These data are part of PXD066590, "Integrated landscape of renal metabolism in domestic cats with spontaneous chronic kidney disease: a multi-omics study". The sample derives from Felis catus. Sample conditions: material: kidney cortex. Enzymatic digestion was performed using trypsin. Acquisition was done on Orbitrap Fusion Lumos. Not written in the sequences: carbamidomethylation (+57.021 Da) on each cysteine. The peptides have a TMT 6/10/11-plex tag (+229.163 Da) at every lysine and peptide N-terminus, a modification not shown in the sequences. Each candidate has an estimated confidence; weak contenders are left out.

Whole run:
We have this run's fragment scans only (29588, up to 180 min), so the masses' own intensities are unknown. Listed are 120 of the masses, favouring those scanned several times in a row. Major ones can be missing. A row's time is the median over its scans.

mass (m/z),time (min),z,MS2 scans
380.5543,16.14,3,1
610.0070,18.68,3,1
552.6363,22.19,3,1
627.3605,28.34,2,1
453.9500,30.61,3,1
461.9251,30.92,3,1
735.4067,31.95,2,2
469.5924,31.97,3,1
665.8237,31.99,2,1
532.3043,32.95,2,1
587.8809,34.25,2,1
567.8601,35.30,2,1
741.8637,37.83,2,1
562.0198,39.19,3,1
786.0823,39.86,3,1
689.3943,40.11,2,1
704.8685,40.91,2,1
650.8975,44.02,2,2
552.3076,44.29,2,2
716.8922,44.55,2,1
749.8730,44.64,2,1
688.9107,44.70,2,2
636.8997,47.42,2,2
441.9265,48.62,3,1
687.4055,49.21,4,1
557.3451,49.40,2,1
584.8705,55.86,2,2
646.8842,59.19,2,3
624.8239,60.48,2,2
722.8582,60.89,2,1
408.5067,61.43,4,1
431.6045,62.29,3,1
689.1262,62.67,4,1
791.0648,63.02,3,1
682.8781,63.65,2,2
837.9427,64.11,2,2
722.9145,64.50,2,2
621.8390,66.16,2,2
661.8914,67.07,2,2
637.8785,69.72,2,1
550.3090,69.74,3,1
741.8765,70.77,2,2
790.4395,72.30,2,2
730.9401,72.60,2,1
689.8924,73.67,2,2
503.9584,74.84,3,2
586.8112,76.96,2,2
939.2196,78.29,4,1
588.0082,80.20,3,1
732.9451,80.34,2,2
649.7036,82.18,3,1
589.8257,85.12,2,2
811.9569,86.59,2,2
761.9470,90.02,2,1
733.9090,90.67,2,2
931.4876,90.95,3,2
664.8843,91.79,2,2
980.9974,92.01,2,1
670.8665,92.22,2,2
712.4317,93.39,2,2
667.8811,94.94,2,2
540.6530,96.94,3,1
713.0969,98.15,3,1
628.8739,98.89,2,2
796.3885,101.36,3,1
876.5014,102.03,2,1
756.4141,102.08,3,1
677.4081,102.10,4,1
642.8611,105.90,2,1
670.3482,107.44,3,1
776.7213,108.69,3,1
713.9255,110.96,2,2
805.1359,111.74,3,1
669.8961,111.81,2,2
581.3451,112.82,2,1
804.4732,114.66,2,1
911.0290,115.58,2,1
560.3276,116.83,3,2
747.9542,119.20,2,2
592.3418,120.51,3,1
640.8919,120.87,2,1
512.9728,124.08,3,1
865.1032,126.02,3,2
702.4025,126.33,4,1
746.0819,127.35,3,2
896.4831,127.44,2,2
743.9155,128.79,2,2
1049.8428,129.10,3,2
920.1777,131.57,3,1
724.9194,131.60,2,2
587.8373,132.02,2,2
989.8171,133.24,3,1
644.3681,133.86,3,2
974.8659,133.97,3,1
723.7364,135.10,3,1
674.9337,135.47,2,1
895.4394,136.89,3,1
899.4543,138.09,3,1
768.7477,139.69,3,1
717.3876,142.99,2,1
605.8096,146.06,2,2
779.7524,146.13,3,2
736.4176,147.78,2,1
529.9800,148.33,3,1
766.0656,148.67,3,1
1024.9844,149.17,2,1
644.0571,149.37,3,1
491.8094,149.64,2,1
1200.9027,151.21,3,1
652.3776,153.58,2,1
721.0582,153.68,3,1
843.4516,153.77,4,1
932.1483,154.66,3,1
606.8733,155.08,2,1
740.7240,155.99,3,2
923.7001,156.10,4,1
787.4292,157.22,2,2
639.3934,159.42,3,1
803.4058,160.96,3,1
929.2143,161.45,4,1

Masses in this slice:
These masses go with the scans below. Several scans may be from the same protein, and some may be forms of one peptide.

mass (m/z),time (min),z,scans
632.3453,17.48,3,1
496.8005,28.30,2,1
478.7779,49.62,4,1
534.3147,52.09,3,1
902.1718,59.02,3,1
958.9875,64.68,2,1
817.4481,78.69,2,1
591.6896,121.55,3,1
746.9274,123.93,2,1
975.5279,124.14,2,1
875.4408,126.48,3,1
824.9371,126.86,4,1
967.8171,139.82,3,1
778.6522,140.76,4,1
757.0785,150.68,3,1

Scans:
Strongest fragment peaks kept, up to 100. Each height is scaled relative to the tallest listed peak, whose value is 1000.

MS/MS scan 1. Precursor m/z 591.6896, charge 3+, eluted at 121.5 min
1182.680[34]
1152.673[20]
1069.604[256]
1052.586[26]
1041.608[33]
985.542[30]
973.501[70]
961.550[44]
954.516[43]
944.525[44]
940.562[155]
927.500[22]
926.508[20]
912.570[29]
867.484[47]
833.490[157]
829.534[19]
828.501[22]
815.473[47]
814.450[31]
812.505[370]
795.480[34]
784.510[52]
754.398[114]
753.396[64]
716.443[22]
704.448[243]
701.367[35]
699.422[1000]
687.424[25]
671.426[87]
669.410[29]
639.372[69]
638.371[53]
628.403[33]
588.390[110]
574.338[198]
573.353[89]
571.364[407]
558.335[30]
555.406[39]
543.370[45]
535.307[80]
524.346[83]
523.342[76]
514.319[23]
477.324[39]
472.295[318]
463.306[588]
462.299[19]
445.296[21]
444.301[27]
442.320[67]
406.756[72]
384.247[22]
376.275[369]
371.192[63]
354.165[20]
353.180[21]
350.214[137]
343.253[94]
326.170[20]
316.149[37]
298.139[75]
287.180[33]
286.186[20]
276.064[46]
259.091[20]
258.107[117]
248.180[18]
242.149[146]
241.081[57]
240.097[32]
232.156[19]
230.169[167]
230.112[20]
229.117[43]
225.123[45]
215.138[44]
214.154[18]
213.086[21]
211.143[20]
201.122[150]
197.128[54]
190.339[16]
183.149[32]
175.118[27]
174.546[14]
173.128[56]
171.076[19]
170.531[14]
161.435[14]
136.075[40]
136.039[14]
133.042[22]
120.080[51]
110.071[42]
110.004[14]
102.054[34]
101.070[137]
Labelled peaks: 376.275 y1+ +K, 463.306 y2+ +S, 232.156 y2++, 704.448 y4+ +LQ, 833.490 y5+ +E, 961.550 y6+ +Q, 343.253 b1+ +L, 472.295 b2+ +E, 571.364 b3+ +V, 699.422 b4+ +Q, 812.505 b5+ +L, 940.562 b6+ +Q, 1069.604 b7+ +E, 1182.680 b8+ +L, 445.296 y2-H2O+, 573.353 y3-H2O+, 574.338 y3-NH3+, 287.180 y3-H2O++, 687.424 y4-NH3+, 815.473 y5-H2O+, 944.525 y6-NH3+, 795.480 b5-NH3+, 1052.586 b7-NH3+, 444.301 a2+, 543.370 a3+, 671.426 a4+, 784.510 a5+, 912.570 a6+, 1041.608 a7+, 201.122 internal EV-CO, 214.154 internal QL-CO, 229.117 internal EV, 230.112 internal QE-CO, 240.097 internal QE-H2O, 242.149 internal QL, 258.107 internal QE, 353.180 internal LQE-H2O, 371.192 internal LQE, 101.070 Imm-Q, 102.054 Imm-E, 230.169 tag ion
Proposed sequence: LEVQLQELQSK [99%]

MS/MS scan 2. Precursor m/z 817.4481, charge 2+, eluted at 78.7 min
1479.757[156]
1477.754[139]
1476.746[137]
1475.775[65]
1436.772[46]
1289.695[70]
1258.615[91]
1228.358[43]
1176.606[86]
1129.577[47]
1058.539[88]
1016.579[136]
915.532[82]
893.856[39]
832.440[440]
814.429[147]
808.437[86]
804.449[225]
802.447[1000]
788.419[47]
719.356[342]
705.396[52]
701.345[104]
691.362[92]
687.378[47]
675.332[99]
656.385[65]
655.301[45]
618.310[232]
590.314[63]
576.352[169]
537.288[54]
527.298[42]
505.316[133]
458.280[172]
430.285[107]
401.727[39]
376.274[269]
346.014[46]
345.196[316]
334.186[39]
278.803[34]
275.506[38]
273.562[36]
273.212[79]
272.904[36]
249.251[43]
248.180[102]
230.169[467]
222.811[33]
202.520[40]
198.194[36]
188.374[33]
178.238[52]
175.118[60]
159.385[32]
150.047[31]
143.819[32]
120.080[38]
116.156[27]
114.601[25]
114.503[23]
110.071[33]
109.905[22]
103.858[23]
Labelled peaks: 376.274 y1+ +K, 505.316 y2+ +E, 576.352 y3+ +A, 705.396 y4+ +E, 802.447 y5+ +P, 401.727 y5++, 915.532 y6+ +L, 1016.579 y7+ +T, 1176.606 y8+ +C, 1289.695 y9+ +L, 345.196 b1+ +D, 458.280 b2+ +L, 618.310 b3+ +C, 719.356 b4+ +T, 832.440 b5+ +L, 1058.539 b7+ +PE, 1129.577 b8+ +A, 1258.615 b9+ +E, 687.378 y4-H2O+, 701.345 b4-H2O+, 814.429 b5-H2O+, 430.285 a2+, 590.314 a3+, 691.362 a4+, 804.449 a5+, 808.437 parent-H2O++, 230.169 tag ion
Proposed sequence: DLCTLPEAEK [99%]

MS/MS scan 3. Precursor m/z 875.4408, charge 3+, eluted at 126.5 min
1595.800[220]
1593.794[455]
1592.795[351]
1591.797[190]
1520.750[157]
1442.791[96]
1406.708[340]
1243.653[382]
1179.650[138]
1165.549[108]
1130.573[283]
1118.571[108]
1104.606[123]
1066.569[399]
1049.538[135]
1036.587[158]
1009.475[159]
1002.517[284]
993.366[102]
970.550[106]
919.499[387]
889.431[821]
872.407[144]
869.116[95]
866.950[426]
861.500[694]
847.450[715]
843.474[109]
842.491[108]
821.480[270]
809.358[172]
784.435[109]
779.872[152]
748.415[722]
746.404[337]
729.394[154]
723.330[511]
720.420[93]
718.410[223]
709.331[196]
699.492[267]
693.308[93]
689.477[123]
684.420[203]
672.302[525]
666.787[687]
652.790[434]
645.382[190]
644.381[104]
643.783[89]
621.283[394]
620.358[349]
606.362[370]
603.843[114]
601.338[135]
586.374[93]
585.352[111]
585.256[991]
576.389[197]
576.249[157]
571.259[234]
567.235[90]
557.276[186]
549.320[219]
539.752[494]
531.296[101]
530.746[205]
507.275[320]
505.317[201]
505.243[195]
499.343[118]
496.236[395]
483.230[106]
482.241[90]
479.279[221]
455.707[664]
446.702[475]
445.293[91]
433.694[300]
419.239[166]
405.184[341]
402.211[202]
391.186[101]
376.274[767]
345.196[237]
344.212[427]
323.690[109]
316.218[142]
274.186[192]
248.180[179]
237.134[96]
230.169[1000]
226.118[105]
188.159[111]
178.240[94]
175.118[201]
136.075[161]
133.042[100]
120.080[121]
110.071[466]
Labelled peaks: 376.274 y1+ +K, 505.317 y2+ +E, 606.362 y3+ +T, 919.499 y6+ +ANQ, 1066.569 y7+ +F, 1179.650 y8+ +L, 345.196 b1+ +D, 557.276 b3+ +PD, 672.302 b4+ +D, 809.358 b5+ +H, 405.184 b5++, 455.707 b6++ +T, 1009.475 b7+ +V, 505.243 b7++, 585.256 b8++ +C, 666.787 b9++ +Y, 723.330 b10++ +L, 779.872 b11++ +L, 1049.538 y7-NH3+, 446.702 b6-H2O++, 496.236 b7-H2O++, 576.249 b8-H2O++, 110.071 Imm-H, 120.080 Imm-F, 133.042 Imm-C(cam), 136.075 Imm-Y, 230.169 tag ion
Proposed sequence: DPDDHTVCYLLFANQTEK [99%]

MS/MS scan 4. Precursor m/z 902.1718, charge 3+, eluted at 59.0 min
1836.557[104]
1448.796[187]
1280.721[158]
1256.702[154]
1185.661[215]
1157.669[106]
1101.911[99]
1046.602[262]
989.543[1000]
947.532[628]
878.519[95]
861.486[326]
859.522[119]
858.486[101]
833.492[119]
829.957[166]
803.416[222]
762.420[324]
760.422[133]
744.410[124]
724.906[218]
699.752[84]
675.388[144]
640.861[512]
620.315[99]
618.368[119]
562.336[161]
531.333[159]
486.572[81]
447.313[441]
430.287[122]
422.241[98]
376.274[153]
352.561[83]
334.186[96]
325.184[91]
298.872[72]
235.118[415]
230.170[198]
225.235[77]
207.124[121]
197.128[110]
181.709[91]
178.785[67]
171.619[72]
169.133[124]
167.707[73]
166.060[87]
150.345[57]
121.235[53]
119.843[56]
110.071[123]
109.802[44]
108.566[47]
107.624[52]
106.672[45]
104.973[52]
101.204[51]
Labelled peaks: 376.274 y1+ +K, 447.313 y2+ +A, 562.336 y3+ +D, 947.532 y7+, 1046.602 y8+ +V, 1280.721 y10+ +PH, 640.861 y10++, 1448.796 y12+ +PA, 724.906 y12++, 760.422 y13++ +A, 858.486 y15++ +PV, 430.287 b2+ +TV, 531.333 b3+ +T, 618.368 b4+ +S, 675.388 b5+ +G, 762.420 b6+ +S, 861.486 b7+ +V, 989.543 b8+ +Q, 1185.661 b10+ +PV, 1256.702 b11+ +A, 829.957 b15++, 744.410 b6-H2O+, 833.492 a7+, 1157.669 a10+, 169.133 internal PV-CO, 197.128 internal PV, 207.124 internal PH-CO, 235.118 internal PH, 325.184 internal VQP, 334.186 internal PHV, 620.315 internal PHVGQT, 110.071 Imm-H, 230.170 tag ion
Proposed sequence: TVTSGSVQPVAPAPHVGQTVDAK [99%]

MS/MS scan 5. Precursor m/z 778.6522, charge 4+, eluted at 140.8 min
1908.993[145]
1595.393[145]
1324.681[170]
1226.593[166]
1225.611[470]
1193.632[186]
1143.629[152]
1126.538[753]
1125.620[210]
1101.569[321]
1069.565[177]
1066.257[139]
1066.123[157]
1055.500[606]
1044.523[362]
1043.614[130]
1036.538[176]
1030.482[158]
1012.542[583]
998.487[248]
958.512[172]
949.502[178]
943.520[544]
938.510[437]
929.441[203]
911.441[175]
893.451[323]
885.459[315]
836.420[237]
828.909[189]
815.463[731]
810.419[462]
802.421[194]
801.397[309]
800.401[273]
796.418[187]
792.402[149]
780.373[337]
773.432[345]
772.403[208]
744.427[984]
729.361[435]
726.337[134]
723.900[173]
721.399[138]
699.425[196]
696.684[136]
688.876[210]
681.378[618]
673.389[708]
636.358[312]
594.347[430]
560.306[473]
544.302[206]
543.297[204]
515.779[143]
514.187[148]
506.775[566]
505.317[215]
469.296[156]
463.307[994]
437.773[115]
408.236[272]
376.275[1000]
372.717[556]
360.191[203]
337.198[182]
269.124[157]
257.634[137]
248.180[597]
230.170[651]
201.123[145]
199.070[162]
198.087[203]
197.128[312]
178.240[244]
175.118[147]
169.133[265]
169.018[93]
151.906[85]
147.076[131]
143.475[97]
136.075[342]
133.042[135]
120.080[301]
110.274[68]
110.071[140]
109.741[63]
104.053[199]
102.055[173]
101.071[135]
Labelled peaks: 376.275 y1+ +K, 463.307 y2+ +S, 594.347 y3+ +M, 681.378 y4+ +S, 810.419 y5+ +E, 998.487 y7+ +GM, 1055.500 y8+ +G, 1126.538 y9+ +A, 1225.611 y10+ +V, 1324.681 y11+ +V, 560.306 b3+ +AVC, 673.389 b4+ +L, 744.427 b5+ +A, 815.463 b6+ +A, 943.520 b7+ +Q, 1143.629 b9+ +SI, 1012.542 b8-H2O+, 1125.620 b9-H2O+, 101.071 Imm-Q, 102.055 Imm-E, 104.053 Imm-M, 133.042 Imm-C(cam), 230.170 tag ion
Proposed sequence: AVCLAAQSIGTGDSNIVVAGGMESMSK [99%]

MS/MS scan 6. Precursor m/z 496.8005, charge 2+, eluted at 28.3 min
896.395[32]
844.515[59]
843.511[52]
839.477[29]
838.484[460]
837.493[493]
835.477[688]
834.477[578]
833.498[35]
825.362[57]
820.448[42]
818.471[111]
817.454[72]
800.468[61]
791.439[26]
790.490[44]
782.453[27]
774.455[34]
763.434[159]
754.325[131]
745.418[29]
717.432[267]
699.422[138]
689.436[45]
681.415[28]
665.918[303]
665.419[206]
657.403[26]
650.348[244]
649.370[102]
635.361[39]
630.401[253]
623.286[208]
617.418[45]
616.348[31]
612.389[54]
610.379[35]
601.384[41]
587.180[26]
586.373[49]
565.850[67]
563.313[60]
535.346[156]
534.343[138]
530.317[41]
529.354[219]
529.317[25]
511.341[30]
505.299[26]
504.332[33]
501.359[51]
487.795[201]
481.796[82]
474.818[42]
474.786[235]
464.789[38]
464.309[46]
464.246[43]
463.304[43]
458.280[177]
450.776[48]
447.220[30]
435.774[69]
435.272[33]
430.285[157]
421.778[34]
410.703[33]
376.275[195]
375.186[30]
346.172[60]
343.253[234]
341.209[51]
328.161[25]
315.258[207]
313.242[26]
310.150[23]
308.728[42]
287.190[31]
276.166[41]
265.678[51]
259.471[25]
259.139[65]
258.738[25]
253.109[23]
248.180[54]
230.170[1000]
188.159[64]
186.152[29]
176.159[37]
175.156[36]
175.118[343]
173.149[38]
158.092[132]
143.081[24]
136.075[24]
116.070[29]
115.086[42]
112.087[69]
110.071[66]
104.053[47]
Labelled peaks: 175.118 y1+ +R, 276.166 y2+ +T, 464.246 y4+ +TS, 563.313 y5+ +V, 650.348 y6+ +S, 343.253 b1+ +L, 430.285 b2+ +S, 529.354 b3+ +V, 630.401 b4+ +T, 717.432 b5+ +S, 158.092 y1-NH3+, 259.139 y2-NH3+, 346.172 y3-NH3+, 447.220 y4-NH3+, 511.341 b3-H2O+, 612.389 b4-H2O+, 699.422 b5-H2O+, 800.468 b6-H2O+, 315.258 a1+, 501.359 a3+, 689.436 a5+, 487.795 parent-H2O++, 375.186 internal SVTS, 112.087 Imm-R-NH3, 230.170 tag ion
Proposed sequence: LSVTSTR [85%]; alternatively something unlisted [15%]

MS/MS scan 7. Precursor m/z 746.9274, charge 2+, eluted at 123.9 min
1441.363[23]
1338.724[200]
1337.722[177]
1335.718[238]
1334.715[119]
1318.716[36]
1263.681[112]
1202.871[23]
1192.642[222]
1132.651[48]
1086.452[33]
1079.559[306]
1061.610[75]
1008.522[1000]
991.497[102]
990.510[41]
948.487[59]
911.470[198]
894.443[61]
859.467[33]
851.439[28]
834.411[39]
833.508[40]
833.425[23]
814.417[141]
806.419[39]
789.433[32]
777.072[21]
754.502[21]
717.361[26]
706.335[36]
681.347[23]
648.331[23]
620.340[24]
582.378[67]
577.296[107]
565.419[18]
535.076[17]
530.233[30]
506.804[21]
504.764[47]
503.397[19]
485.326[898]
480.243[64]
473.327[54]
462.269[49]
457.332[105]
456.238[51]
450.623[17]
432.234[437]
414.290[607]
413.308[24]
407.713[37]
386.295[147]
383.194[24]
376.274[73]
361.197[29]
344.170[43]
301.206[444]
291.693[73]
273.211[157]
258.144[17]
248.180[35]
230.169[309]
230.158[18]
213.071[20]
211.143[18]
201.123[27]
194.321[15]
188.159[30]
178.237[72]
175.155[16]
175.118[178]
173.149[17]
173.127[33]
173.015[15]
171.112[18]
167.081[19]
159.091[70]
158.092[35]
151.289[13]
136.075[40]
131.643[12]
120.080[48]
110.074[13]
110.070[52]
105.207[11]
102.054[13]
Labelled peaks: 175.118 y1+ +R, 361.197 y2+ +W, 432.234 y3+ +A, 717.361 y6+ +GLD, 814.417 y7+ +P, 407.713 y7++, 911.470 y8+ +P, 456.238 y8++, 1008.522 y9+ +P, 504.764 y9++, 1079.559 y10+ +A, 1192.642 y11+ +L, 301.206 b1+ +A, 414.290 b2+ +L, 485.326 b3+ +A, 582.378 b4+ +P, 833.508 b7+ +PPG, 1061.610 b9+ +LD, 1132.651 b10+ +A, 158.092 y1-NH3+, 344.170 y2-NH3+, 530.233 y4-NH3+, 894.443 y8-NH3+, 990.510 y9-H2O+, 991.497 y9-NH3+, 273.211 a1+, 386.295 a2+, 457.332 a3+, 171.112 internal GL, 383.194 internal PGLD, 462.269 internal PPPGL, 480.243 internal PPGLD, 577.296 internal PPPGLD, 159.091 Imm-W, 230.169 tag ion
Proposed sequence: ALAPPPGLDAWR [99%]

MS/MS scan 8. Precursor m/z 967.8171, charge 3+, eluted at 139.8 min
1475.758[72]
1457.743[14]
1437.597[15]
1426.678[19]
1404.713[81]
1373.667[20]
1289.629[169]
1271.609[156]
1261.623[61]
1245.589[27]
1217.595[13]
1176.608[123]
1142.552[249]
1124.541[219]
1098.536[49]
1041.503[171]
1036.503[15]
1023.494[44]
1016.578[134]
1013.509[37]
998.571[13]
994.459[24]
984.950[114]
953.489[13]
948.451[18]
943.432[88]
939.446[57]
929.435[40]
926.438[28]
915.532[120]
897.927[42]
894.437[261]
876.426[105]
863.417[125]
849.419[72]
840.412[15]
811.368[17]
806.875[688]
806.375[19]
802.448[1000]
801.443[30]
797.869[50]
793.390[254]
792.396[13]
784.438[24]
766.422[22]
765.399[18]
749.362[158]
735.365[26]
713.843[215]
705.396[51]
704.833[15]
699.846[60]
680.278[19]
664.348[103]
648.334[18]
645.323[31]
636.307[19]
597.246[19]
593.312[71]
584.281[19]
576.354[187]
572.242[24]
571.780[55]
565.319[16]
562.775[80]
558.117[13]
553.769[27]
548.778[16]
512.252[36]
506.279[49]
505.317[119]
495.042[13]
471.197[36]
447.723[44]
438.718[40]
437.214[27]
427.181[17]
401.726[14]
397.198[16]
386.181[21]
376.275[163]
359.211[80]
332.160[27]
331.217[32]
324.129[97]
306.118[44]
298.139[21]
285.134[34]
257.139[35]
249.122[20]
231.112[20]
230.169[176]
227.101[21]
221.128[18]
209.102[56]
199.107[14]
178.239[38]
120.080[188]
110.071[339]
Compared with scan 2, this peptide measures about 1267.55 Da heavier. Recurring here: that scan's y2+, y3+, y4+, y5+, y5++, y6+, y7+ and y8+.
Labelled peaks: 376.275 y1+ +K, 505.317 y2+ +E, 576.354 y3+ +A, 705.396 y4+ +E, 802.448 y5+ +P, 401.726 y5++, 915.532 y6+ +L, 1016.578 y7+ +T, 1176.608 y8+ +C, 1404.713 y10+ +DL, 1475.758 y11+ +A, 359.211 b1+ +E, 506.279 b2+ +F, 593.312 b3+ +S, 664.348 b4+ +A, 793.390 b5+ +E, 894.437 b6+ +T, 1041.503 b7+ +F, 1142.552 b8+ +T, 1289.629 b9+ +F, 1426.678 b10+ +H, 713.843 b10++, 749.362 b11++ +A, 806.875 b12++ +D, 863.417 b13++ +L, 943.432 b14++ +C, 784.438 y5-H2O+, 998.571 y7-H2O+, 1457.743 y11-H2O+, 876.426 b6-H2O+, 1023.494 b7-H2O+, 1124.541 b8-H2O+, 1271.609 b9-H2O+, 704.833 b10-H2O++, 797.869 b12-H2O++, 984.950 b15-H2O++, 331.217 a1+, 565.319 a3+, 765.399 a5+, 1013.509 a7+, 1261.623 a9+, 199.107 internal PE-CO, 209.102 internal HA, 221.128 internal TF-CO, 227.101 internal PE, 231.112 internal TF-H2O, 249.122 internal TF, 257.139 internal FH-CO, 285.134 internal FH, 298.139 internal PEA, 324.129 internal HAD, 386.181 internal TFH, 427.181 internal PEAE, 437.214 internal HADL, 471.197 internal FHAD, 110.071 Imm-H, 120.080 Imm-F, 230.169 tag ion
Proposed sequence: EFSAETFTFHADLCTLPEAEK [99%]

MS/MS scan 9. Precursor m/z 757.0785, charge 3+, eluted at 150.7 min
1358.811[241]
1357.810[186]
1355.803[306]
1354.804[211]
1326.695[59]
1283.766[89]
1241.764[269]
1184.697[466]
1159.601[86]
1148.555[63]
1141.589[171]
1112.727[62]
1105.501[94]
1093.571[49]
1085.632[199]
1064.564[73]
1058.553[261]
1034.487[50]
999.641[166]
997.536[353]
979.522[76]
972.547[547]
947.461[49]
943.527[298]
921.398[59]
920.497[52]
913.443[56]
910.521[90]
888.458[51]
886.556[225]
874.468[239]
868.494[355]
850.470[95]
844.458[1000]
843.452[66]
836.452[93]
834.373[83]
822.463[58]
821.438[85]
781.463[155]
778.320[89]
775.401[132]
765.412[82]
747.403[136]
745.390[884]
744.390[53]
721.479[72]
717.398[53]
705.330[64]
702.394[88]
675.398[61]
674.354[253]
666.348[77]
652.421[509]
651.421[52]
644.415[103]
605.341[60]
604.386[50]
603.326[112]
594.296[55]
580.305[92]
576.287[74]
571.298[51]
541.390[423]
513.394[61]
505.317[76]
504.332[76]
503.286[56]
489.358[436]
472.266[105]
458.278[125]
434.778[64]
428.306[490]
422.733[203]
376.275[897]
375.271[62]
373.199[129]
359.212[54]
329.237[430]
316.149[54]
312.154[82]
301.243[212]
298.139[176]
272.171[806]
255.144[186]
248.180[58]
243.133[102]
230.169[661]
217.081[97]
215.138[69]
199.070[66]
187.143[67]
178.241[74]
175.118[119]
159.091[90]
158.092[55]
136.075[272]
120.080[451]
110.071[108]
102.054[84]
Labelled peaks: 376.275 y1+ +K, 489.358 y2+ +L, 652.421 y3+ +Y, 781.463 y4+ +E, 868.494 y5+ +S, 997.536 y6+ +E, 1326.695 y9+ +DTL, 359.212 b1+ +E, 458.278 b2+ +V, 674.354 b4+ +SE, 745.390 b5+ +A, 844.458 b6+ +V, 943.527 b7+ +V, 1058.553 b8+ +D, 1159.601 b9+ +T, 979.522 y6-H2O+, 1141.589 b9-H2O+, 717.398 a5+, 298.139 internal VSE-H2O, 316.149 internal VSE, 102.054 Imm-E, 136.075 Imm-Y, 230.169 tag ion
Proposed sequence: EVSEAVVDTLESEYLK [99%]

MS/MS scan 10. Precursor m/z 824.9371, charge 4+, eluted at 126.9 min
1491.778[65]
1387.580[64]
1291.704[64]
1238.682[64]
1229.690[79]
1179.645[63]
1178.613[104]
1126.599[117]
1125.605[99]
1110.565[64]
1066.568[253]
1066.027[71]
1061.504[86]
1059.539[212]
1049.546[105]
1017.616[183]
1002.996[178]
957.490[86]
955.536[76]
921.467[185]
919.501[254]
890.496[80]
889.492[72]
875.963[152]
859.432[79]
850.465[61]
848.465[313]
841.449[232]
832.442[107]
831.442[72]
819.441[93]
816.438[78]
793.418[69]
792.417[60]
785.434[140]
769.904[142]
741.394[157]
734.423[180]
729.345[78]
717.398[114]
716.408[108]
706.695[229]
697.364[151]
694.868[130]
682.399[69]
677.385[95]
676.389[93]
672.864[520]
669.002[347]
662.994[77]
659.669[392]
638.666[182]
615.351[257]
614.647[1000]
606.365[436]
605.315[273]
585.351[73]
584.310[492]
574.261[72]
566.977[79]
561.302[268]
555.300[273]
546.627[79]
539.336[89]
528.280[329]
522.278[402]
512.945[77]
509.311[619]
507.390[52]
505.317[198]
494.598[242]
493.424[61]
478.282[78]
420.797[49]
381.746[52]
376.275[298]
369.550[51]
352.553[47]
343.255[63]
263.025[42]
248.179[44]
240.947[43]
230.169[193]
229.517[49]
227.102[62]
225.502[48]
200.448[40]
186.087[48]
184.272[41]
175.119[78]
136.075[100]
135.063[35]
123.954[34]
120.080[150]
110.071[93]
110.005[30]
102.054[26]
Compared with scan 3, this peptide measures about 672.42 Da heavier. Shared peaks include scan 3's y1+, y2+, y3+, y6+, y7+ and y8+. Moved by the same mass, divided by the ion's charge: that scan's b1+ to 1017.616 (b5+ here), b3+ to 1229.690 (b7+ here), b5++ to 741.394 (b9++ here), b7++ to 841.449 (b11++ here), b8++ to 921.467 (b12++ here).
Labelled peaks: 376.275 y1+ +K, 505.317 y2+ +E, 606.365 y3+ +T, 734.423 y4+ +Q, 848.465 y5+ +N, 919.501 y6+ +A, 1066.568 y7+ +F, 1179.645 y8+ +L, 1017.616 b5+, 509.311 b5++, 1229.690 b7+ +PD, 615.351 b7++, 672.864 b8++ +D, 741.394 b9++ +H, 494.598 b9+++, 528.280 b10+++ +T, 841.449 b11++ +V, 561.302 b11+++, 921.467 b12++ +C, 614.647 b12+++, 1002.996 b13++ +Y, 669.002 b13+++, 1059.539 b14++ +L, 706.695 b14+++, 793.418 b16+++ +LF, 716.408 y4-H2O+, 717.398 y4-NH3+, 831.442 y5-NH3+, 1049.546 y7-NH3+, 832.442 b11-H2O++, 186.087 internal AN, 102.054 Imm-E, 110.071 Imm-H, 120.080 Imm-F, 136.075 Imm-Y, 230.169 tag ion
Proposed sequence: AIMKDPDDHTVCYLLFANQTEK [99%]

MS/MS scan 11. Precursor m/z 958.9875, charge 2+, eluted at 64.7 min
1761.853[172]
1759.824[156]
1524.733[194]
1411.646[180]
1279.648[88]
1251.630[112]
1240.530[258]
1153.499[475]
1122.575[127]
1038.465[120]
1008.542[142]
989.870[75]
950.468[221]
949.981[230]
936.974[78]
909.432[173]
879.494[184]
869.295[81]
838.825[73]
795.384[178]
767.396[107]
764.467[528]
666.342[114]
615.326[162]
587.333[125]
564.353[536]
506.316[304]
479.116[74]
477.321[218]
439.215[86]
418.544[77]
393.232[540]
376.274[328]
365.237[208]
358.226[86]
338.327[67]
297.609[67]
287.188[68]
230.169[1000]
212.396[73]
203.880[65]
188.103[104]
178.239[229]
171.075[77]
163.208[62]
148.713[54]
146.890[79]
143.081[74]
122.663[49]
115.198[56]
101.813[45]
Labelled peaks: 376.274 y1+ +K, 477.321 y2+ +T, 564.353 y3+ +S, 764.467 y5+ +SI, 879.494 y6+ +D, 1008.542 y7+ +Q(+0.98), 1122.575 y8+ +N, 1251.630 y9+ +E, 1411.646 y10+ +C, 1524.733 y11+ +I, 393.232 b1+ +Y, 506.316 b2+ +I, 666.342 b3+ +C, 795.384 b4+ +E, 909.432 b5+ +N, 1038.465 b6+ +Q(+0.98), 1153.499 b7+ +D, 1240.530 b8+ +S, 365.237 a1+, 767.396 a4+, 949.981 parent-H2O++, 950.468 parent-NH3++, 230.169 tag ion
Proposed sequence: YICENQ(+0.98)DSISTK [98%]

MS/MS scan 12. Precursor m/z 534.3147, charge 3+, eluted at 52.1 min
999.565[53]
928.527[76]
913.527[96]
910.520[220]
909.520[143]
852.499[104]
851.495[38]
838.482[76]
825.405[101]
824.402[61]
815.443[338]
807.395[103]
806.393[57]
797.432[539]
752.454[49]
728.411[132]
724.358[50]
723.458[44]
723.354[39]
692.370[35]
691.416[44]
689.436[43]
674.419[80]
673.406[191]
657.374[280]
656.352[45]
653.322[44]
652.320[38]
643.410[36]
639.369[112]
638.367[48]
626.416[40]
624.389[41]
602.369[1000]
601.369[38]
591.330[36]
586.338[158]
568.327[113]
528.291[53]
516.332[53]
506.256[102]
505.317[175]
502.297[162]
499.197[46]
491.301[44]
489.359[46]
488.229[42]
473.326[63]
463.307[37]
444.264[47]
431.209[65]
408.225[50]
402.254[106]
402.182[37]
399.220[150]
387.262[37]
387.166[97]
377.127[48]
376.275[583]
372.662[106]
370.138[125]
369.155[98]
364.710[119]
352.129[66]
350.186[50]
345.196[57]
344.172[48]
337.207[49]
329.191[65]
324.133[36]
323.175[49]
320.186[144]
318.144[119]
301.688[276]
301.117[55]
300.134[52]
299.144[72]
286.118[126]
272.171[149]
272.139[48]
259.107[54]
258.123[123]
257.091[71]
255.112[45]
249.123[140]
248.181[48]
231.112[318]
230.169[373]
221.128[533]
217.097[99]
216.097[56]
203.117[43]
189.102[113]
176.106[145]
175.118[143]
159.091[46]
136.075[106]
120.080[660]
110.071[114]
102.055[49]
Labelled peaks: 376.275 y1+ +K, 505.317 y2+ +E, 602.369 y3+ +P, 301.688 y3++, 673.406 y4+ +A, 337.207 y4++, 402.254 b2+ +TA, 586.338 b4+ +PS, 657.374 b5+ +A, 728.411 b6+ +A, 815.443 b7+ +S, 928.527 b8+ +L, 999.565 b9+ +A, 568.327 b4-H2O+, 639.369 b5-H2O+, 797.432 b7-H2O+, 910.520 b8-H2O+, 102.055 Imm-E, 230.169 tag ion
Proposed sequence: TAPSAASLAPEK [99%]

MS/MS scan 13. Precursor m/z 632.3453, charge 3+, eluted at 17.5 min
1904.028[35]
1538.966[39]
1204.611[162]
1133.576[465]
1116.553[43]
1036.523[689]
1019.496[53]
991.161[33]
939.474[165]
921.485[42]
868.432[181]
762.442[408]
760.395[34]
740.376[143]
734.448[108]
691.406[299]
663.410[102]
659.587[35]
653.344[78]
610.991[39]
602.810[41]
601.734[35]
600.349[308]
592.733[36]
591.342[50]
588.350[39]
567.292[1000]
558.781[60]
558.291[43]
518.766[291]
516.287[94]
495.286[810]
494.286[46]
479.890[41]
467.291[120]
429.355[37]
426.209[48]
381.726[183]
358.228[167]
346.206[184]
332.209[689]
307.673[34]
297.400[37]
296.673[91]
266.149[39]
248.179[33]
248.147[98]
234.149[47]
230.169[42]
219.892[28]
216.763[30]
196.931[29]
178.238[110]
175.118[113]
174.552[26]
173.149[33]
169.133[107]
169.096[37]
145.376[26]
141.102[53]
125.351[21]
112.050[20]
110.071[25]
Labelled peaks: 175.118 y1+ +R, 516.287 y4+ +NQV, 653.344 y5+ +H, 740.376 y6+ +S, 868.432 y7+ +Q, 939.474 y8+ +A, 1036.523 y9+ +P, 518.766 y9++, 1133.576 y10+ +P, 567.292 y10++, 1204.611 y11+ +A, 602.810 y11++, 358.228 b1+ +Q, 495.286 b2+ +H, 248.147 b2++, 296.673 b3++ +P, 691.406 b4+ +V, 346.206 b4++, 762.442 b5+ +A, 381.726 b5++, 426.209 y7-NH3++, 1019.496 y9-NH3+, 1116.553 y10-NH3+, 558.291 y10-H2O++, 558.781 y10-NH3++, 760.395 y14-H2O++, 467.291 a2+, 663.410 a4+, 734.448 a5+, 141.102 internal AP-CO, 169.096 internal AP, 266.149 internal APP, 110.071 Imm-H, 230.169 tag ion
Proposed sequence: QHPVAPPAQSHNQVR [99%]

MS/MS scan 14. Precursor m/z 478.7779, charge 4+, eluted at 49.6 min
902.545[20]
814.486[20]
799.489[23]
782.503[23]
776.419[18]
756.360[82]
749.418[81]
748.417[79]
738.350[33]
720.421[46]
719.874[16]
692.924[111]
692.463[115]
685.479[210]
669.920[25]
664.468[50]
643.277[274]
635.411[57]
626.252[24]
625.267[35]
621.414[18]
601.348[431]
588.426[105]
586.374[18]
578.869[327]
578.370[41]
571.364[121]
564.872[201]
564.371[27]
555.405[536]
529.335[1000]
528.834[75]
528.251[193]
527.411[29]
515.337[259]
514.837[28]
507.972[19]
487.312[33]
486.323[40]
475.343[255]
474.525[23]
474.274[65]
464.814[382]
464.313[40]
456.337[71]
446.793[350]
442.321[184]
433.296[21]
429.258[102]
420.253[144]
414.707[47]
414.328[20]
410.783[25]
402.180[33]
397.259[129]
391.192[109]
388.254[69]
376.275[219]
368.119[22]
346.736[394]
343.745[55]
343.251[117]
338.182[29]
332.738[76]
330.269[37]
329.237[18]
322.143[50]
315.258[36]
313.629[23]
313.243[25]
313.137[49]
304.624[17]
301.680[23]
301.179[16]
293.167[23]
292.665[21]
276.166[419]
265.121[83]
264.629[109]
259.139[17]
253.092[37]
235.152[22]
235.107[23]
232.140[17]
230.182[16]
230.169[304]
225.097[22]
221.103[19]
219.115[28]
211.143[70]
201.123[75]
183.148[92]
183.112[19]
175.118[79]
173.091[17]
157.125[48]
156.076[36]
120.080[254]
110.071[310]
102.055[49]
Labelled peaks: 175.118 y1+ +R, 276.166 y2+ +T, 391.192 y3+ +D, 528.251 y4+ +H, 264.629 y4++, 643.277 y5+ +N(+0.98), 322.143 y5++, 756.360 y6+ +I, 343.251 b1+ +L, 456.337 b2+ +I, 571.364 b3+ +D, 464.814 b4++ +K, 529.335 b5++ +E, 578.869 b6++ +V, 635.411 b7++ +I, 692.924 b8++ +N(+0.98), 507.972 b9+++ +H, 259.139 y2-NH3+, 625.267 y5-H2O+, 626.252 y5-NH3+, 313.137 y5-H2O++, 313.629 y5-NH3++, 738.350 y6-H2O+, 719.874 y10-H2O++, 776.419 y11-H2O++, 315.258 a1+, 474.274 parent-H2O++++, 225.097 internal N(+0.98)H-CO, 253.092 internal N(+0.98)H, 368.119 internal N(+0.98)HD, 586.374 internal IDK, 102.055 Imm-E, 110.071 Imm-H, 230.169 tag ion, 474.525 parent-H2O++++ iso1
Proposed sequence: LIDKEVIN(+0.98)HDTR [99%]

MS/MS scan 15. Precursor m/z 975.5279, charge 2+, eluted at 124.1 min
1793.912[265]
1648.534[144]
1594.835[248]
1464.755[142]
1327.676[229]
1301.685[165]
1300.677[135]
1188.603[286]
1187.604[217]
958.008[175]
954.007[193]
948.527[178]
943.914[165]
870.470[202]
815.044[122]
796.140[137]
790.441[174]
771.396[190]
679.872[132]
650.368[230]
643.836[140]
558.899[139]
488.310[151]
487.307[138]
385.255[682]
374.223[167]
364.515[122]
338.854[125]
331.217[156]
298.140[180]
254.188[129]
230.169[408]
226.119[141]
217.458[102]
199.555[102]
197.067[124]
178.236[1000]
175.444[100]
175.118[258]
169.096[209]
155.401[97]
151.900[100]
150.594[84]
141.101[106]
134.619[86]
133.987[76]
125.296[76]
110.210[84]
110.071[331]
Labelled peaks: 175.118 y1+ +R, 790.441 y8+, 1187.604 y13+, 1300.677 y14+ +I, 374.223 b2+ +GS, 487.307 b3+ +I, 650.368 b4+ +Y, 948.527 b8+, 230.169 tag ion, 1188.603 y13+ iso1, 1301.685 y14+ iso1
Proposed sequence: GSIYIGGAPDVSTLTGGR [90%]

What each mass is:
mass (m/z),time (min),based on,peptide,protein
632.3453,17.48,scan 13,QHPVAPPAQSHNQVR,ZYX
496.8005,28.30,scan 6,LSVTSTR,UQCRC2
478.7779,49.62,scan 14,LIDKEVIN(+0.98)HDTR,CYB5R3
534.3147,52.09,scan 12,TAPSAASLAPEK,MBOAT7
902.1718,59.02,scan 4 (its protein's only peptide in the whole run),TVTSGSVQPVAPAPHVGQTVDAK,RAB11FIP5 (rests on one peptide)
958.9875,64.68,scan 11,YICENQ(+0.98)DSISTK,ALB
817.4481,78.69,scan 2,DLCTLPEAEK,ALB
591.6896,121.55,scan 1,LEVQLQELQSK,MYH11
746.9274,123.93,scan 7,ALAPPPGLDAWR,NUDT19
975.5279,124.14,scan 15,GSIYIGGAPDVSTLTGGR,HSPG2
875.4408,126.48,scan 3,DPDDHTVCYLLFANQTEK,CYB5R3
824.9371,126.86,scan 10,AIMKDPDDHTVCYLLFANQTEK,CYB5R3
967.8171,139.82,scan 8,EFSAETFTFHADLCTLPEAEK,ALB
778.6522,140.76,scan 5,AVCLAAQSIGTGDSNIVVAGGMESMSK,HMGCLL1
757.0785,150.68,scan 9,EVSEAVVDTLESEYLK,HSPG2

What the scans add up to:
- Scans 2, 8 and 11: 3 peptides of Albumin (ALB, P49064). These scans cover residues 287-298 and 525-545 of its 608 residues.
- Scans 3, 10 and 14: 3 peptides of NADH-cytochrome b5 reductase (CYB5R3, A0A1W7GKK0). These scans cover residues 24-35 and 170-191 of its 278 residues.
- Scans 9 and 15: 2 peptides of Heparan sulfate proteoglycan 2 (HSPG2, A0ABI8AJ26). These scans cover residues 105-120 and 4341-4358 of its 4402 residues.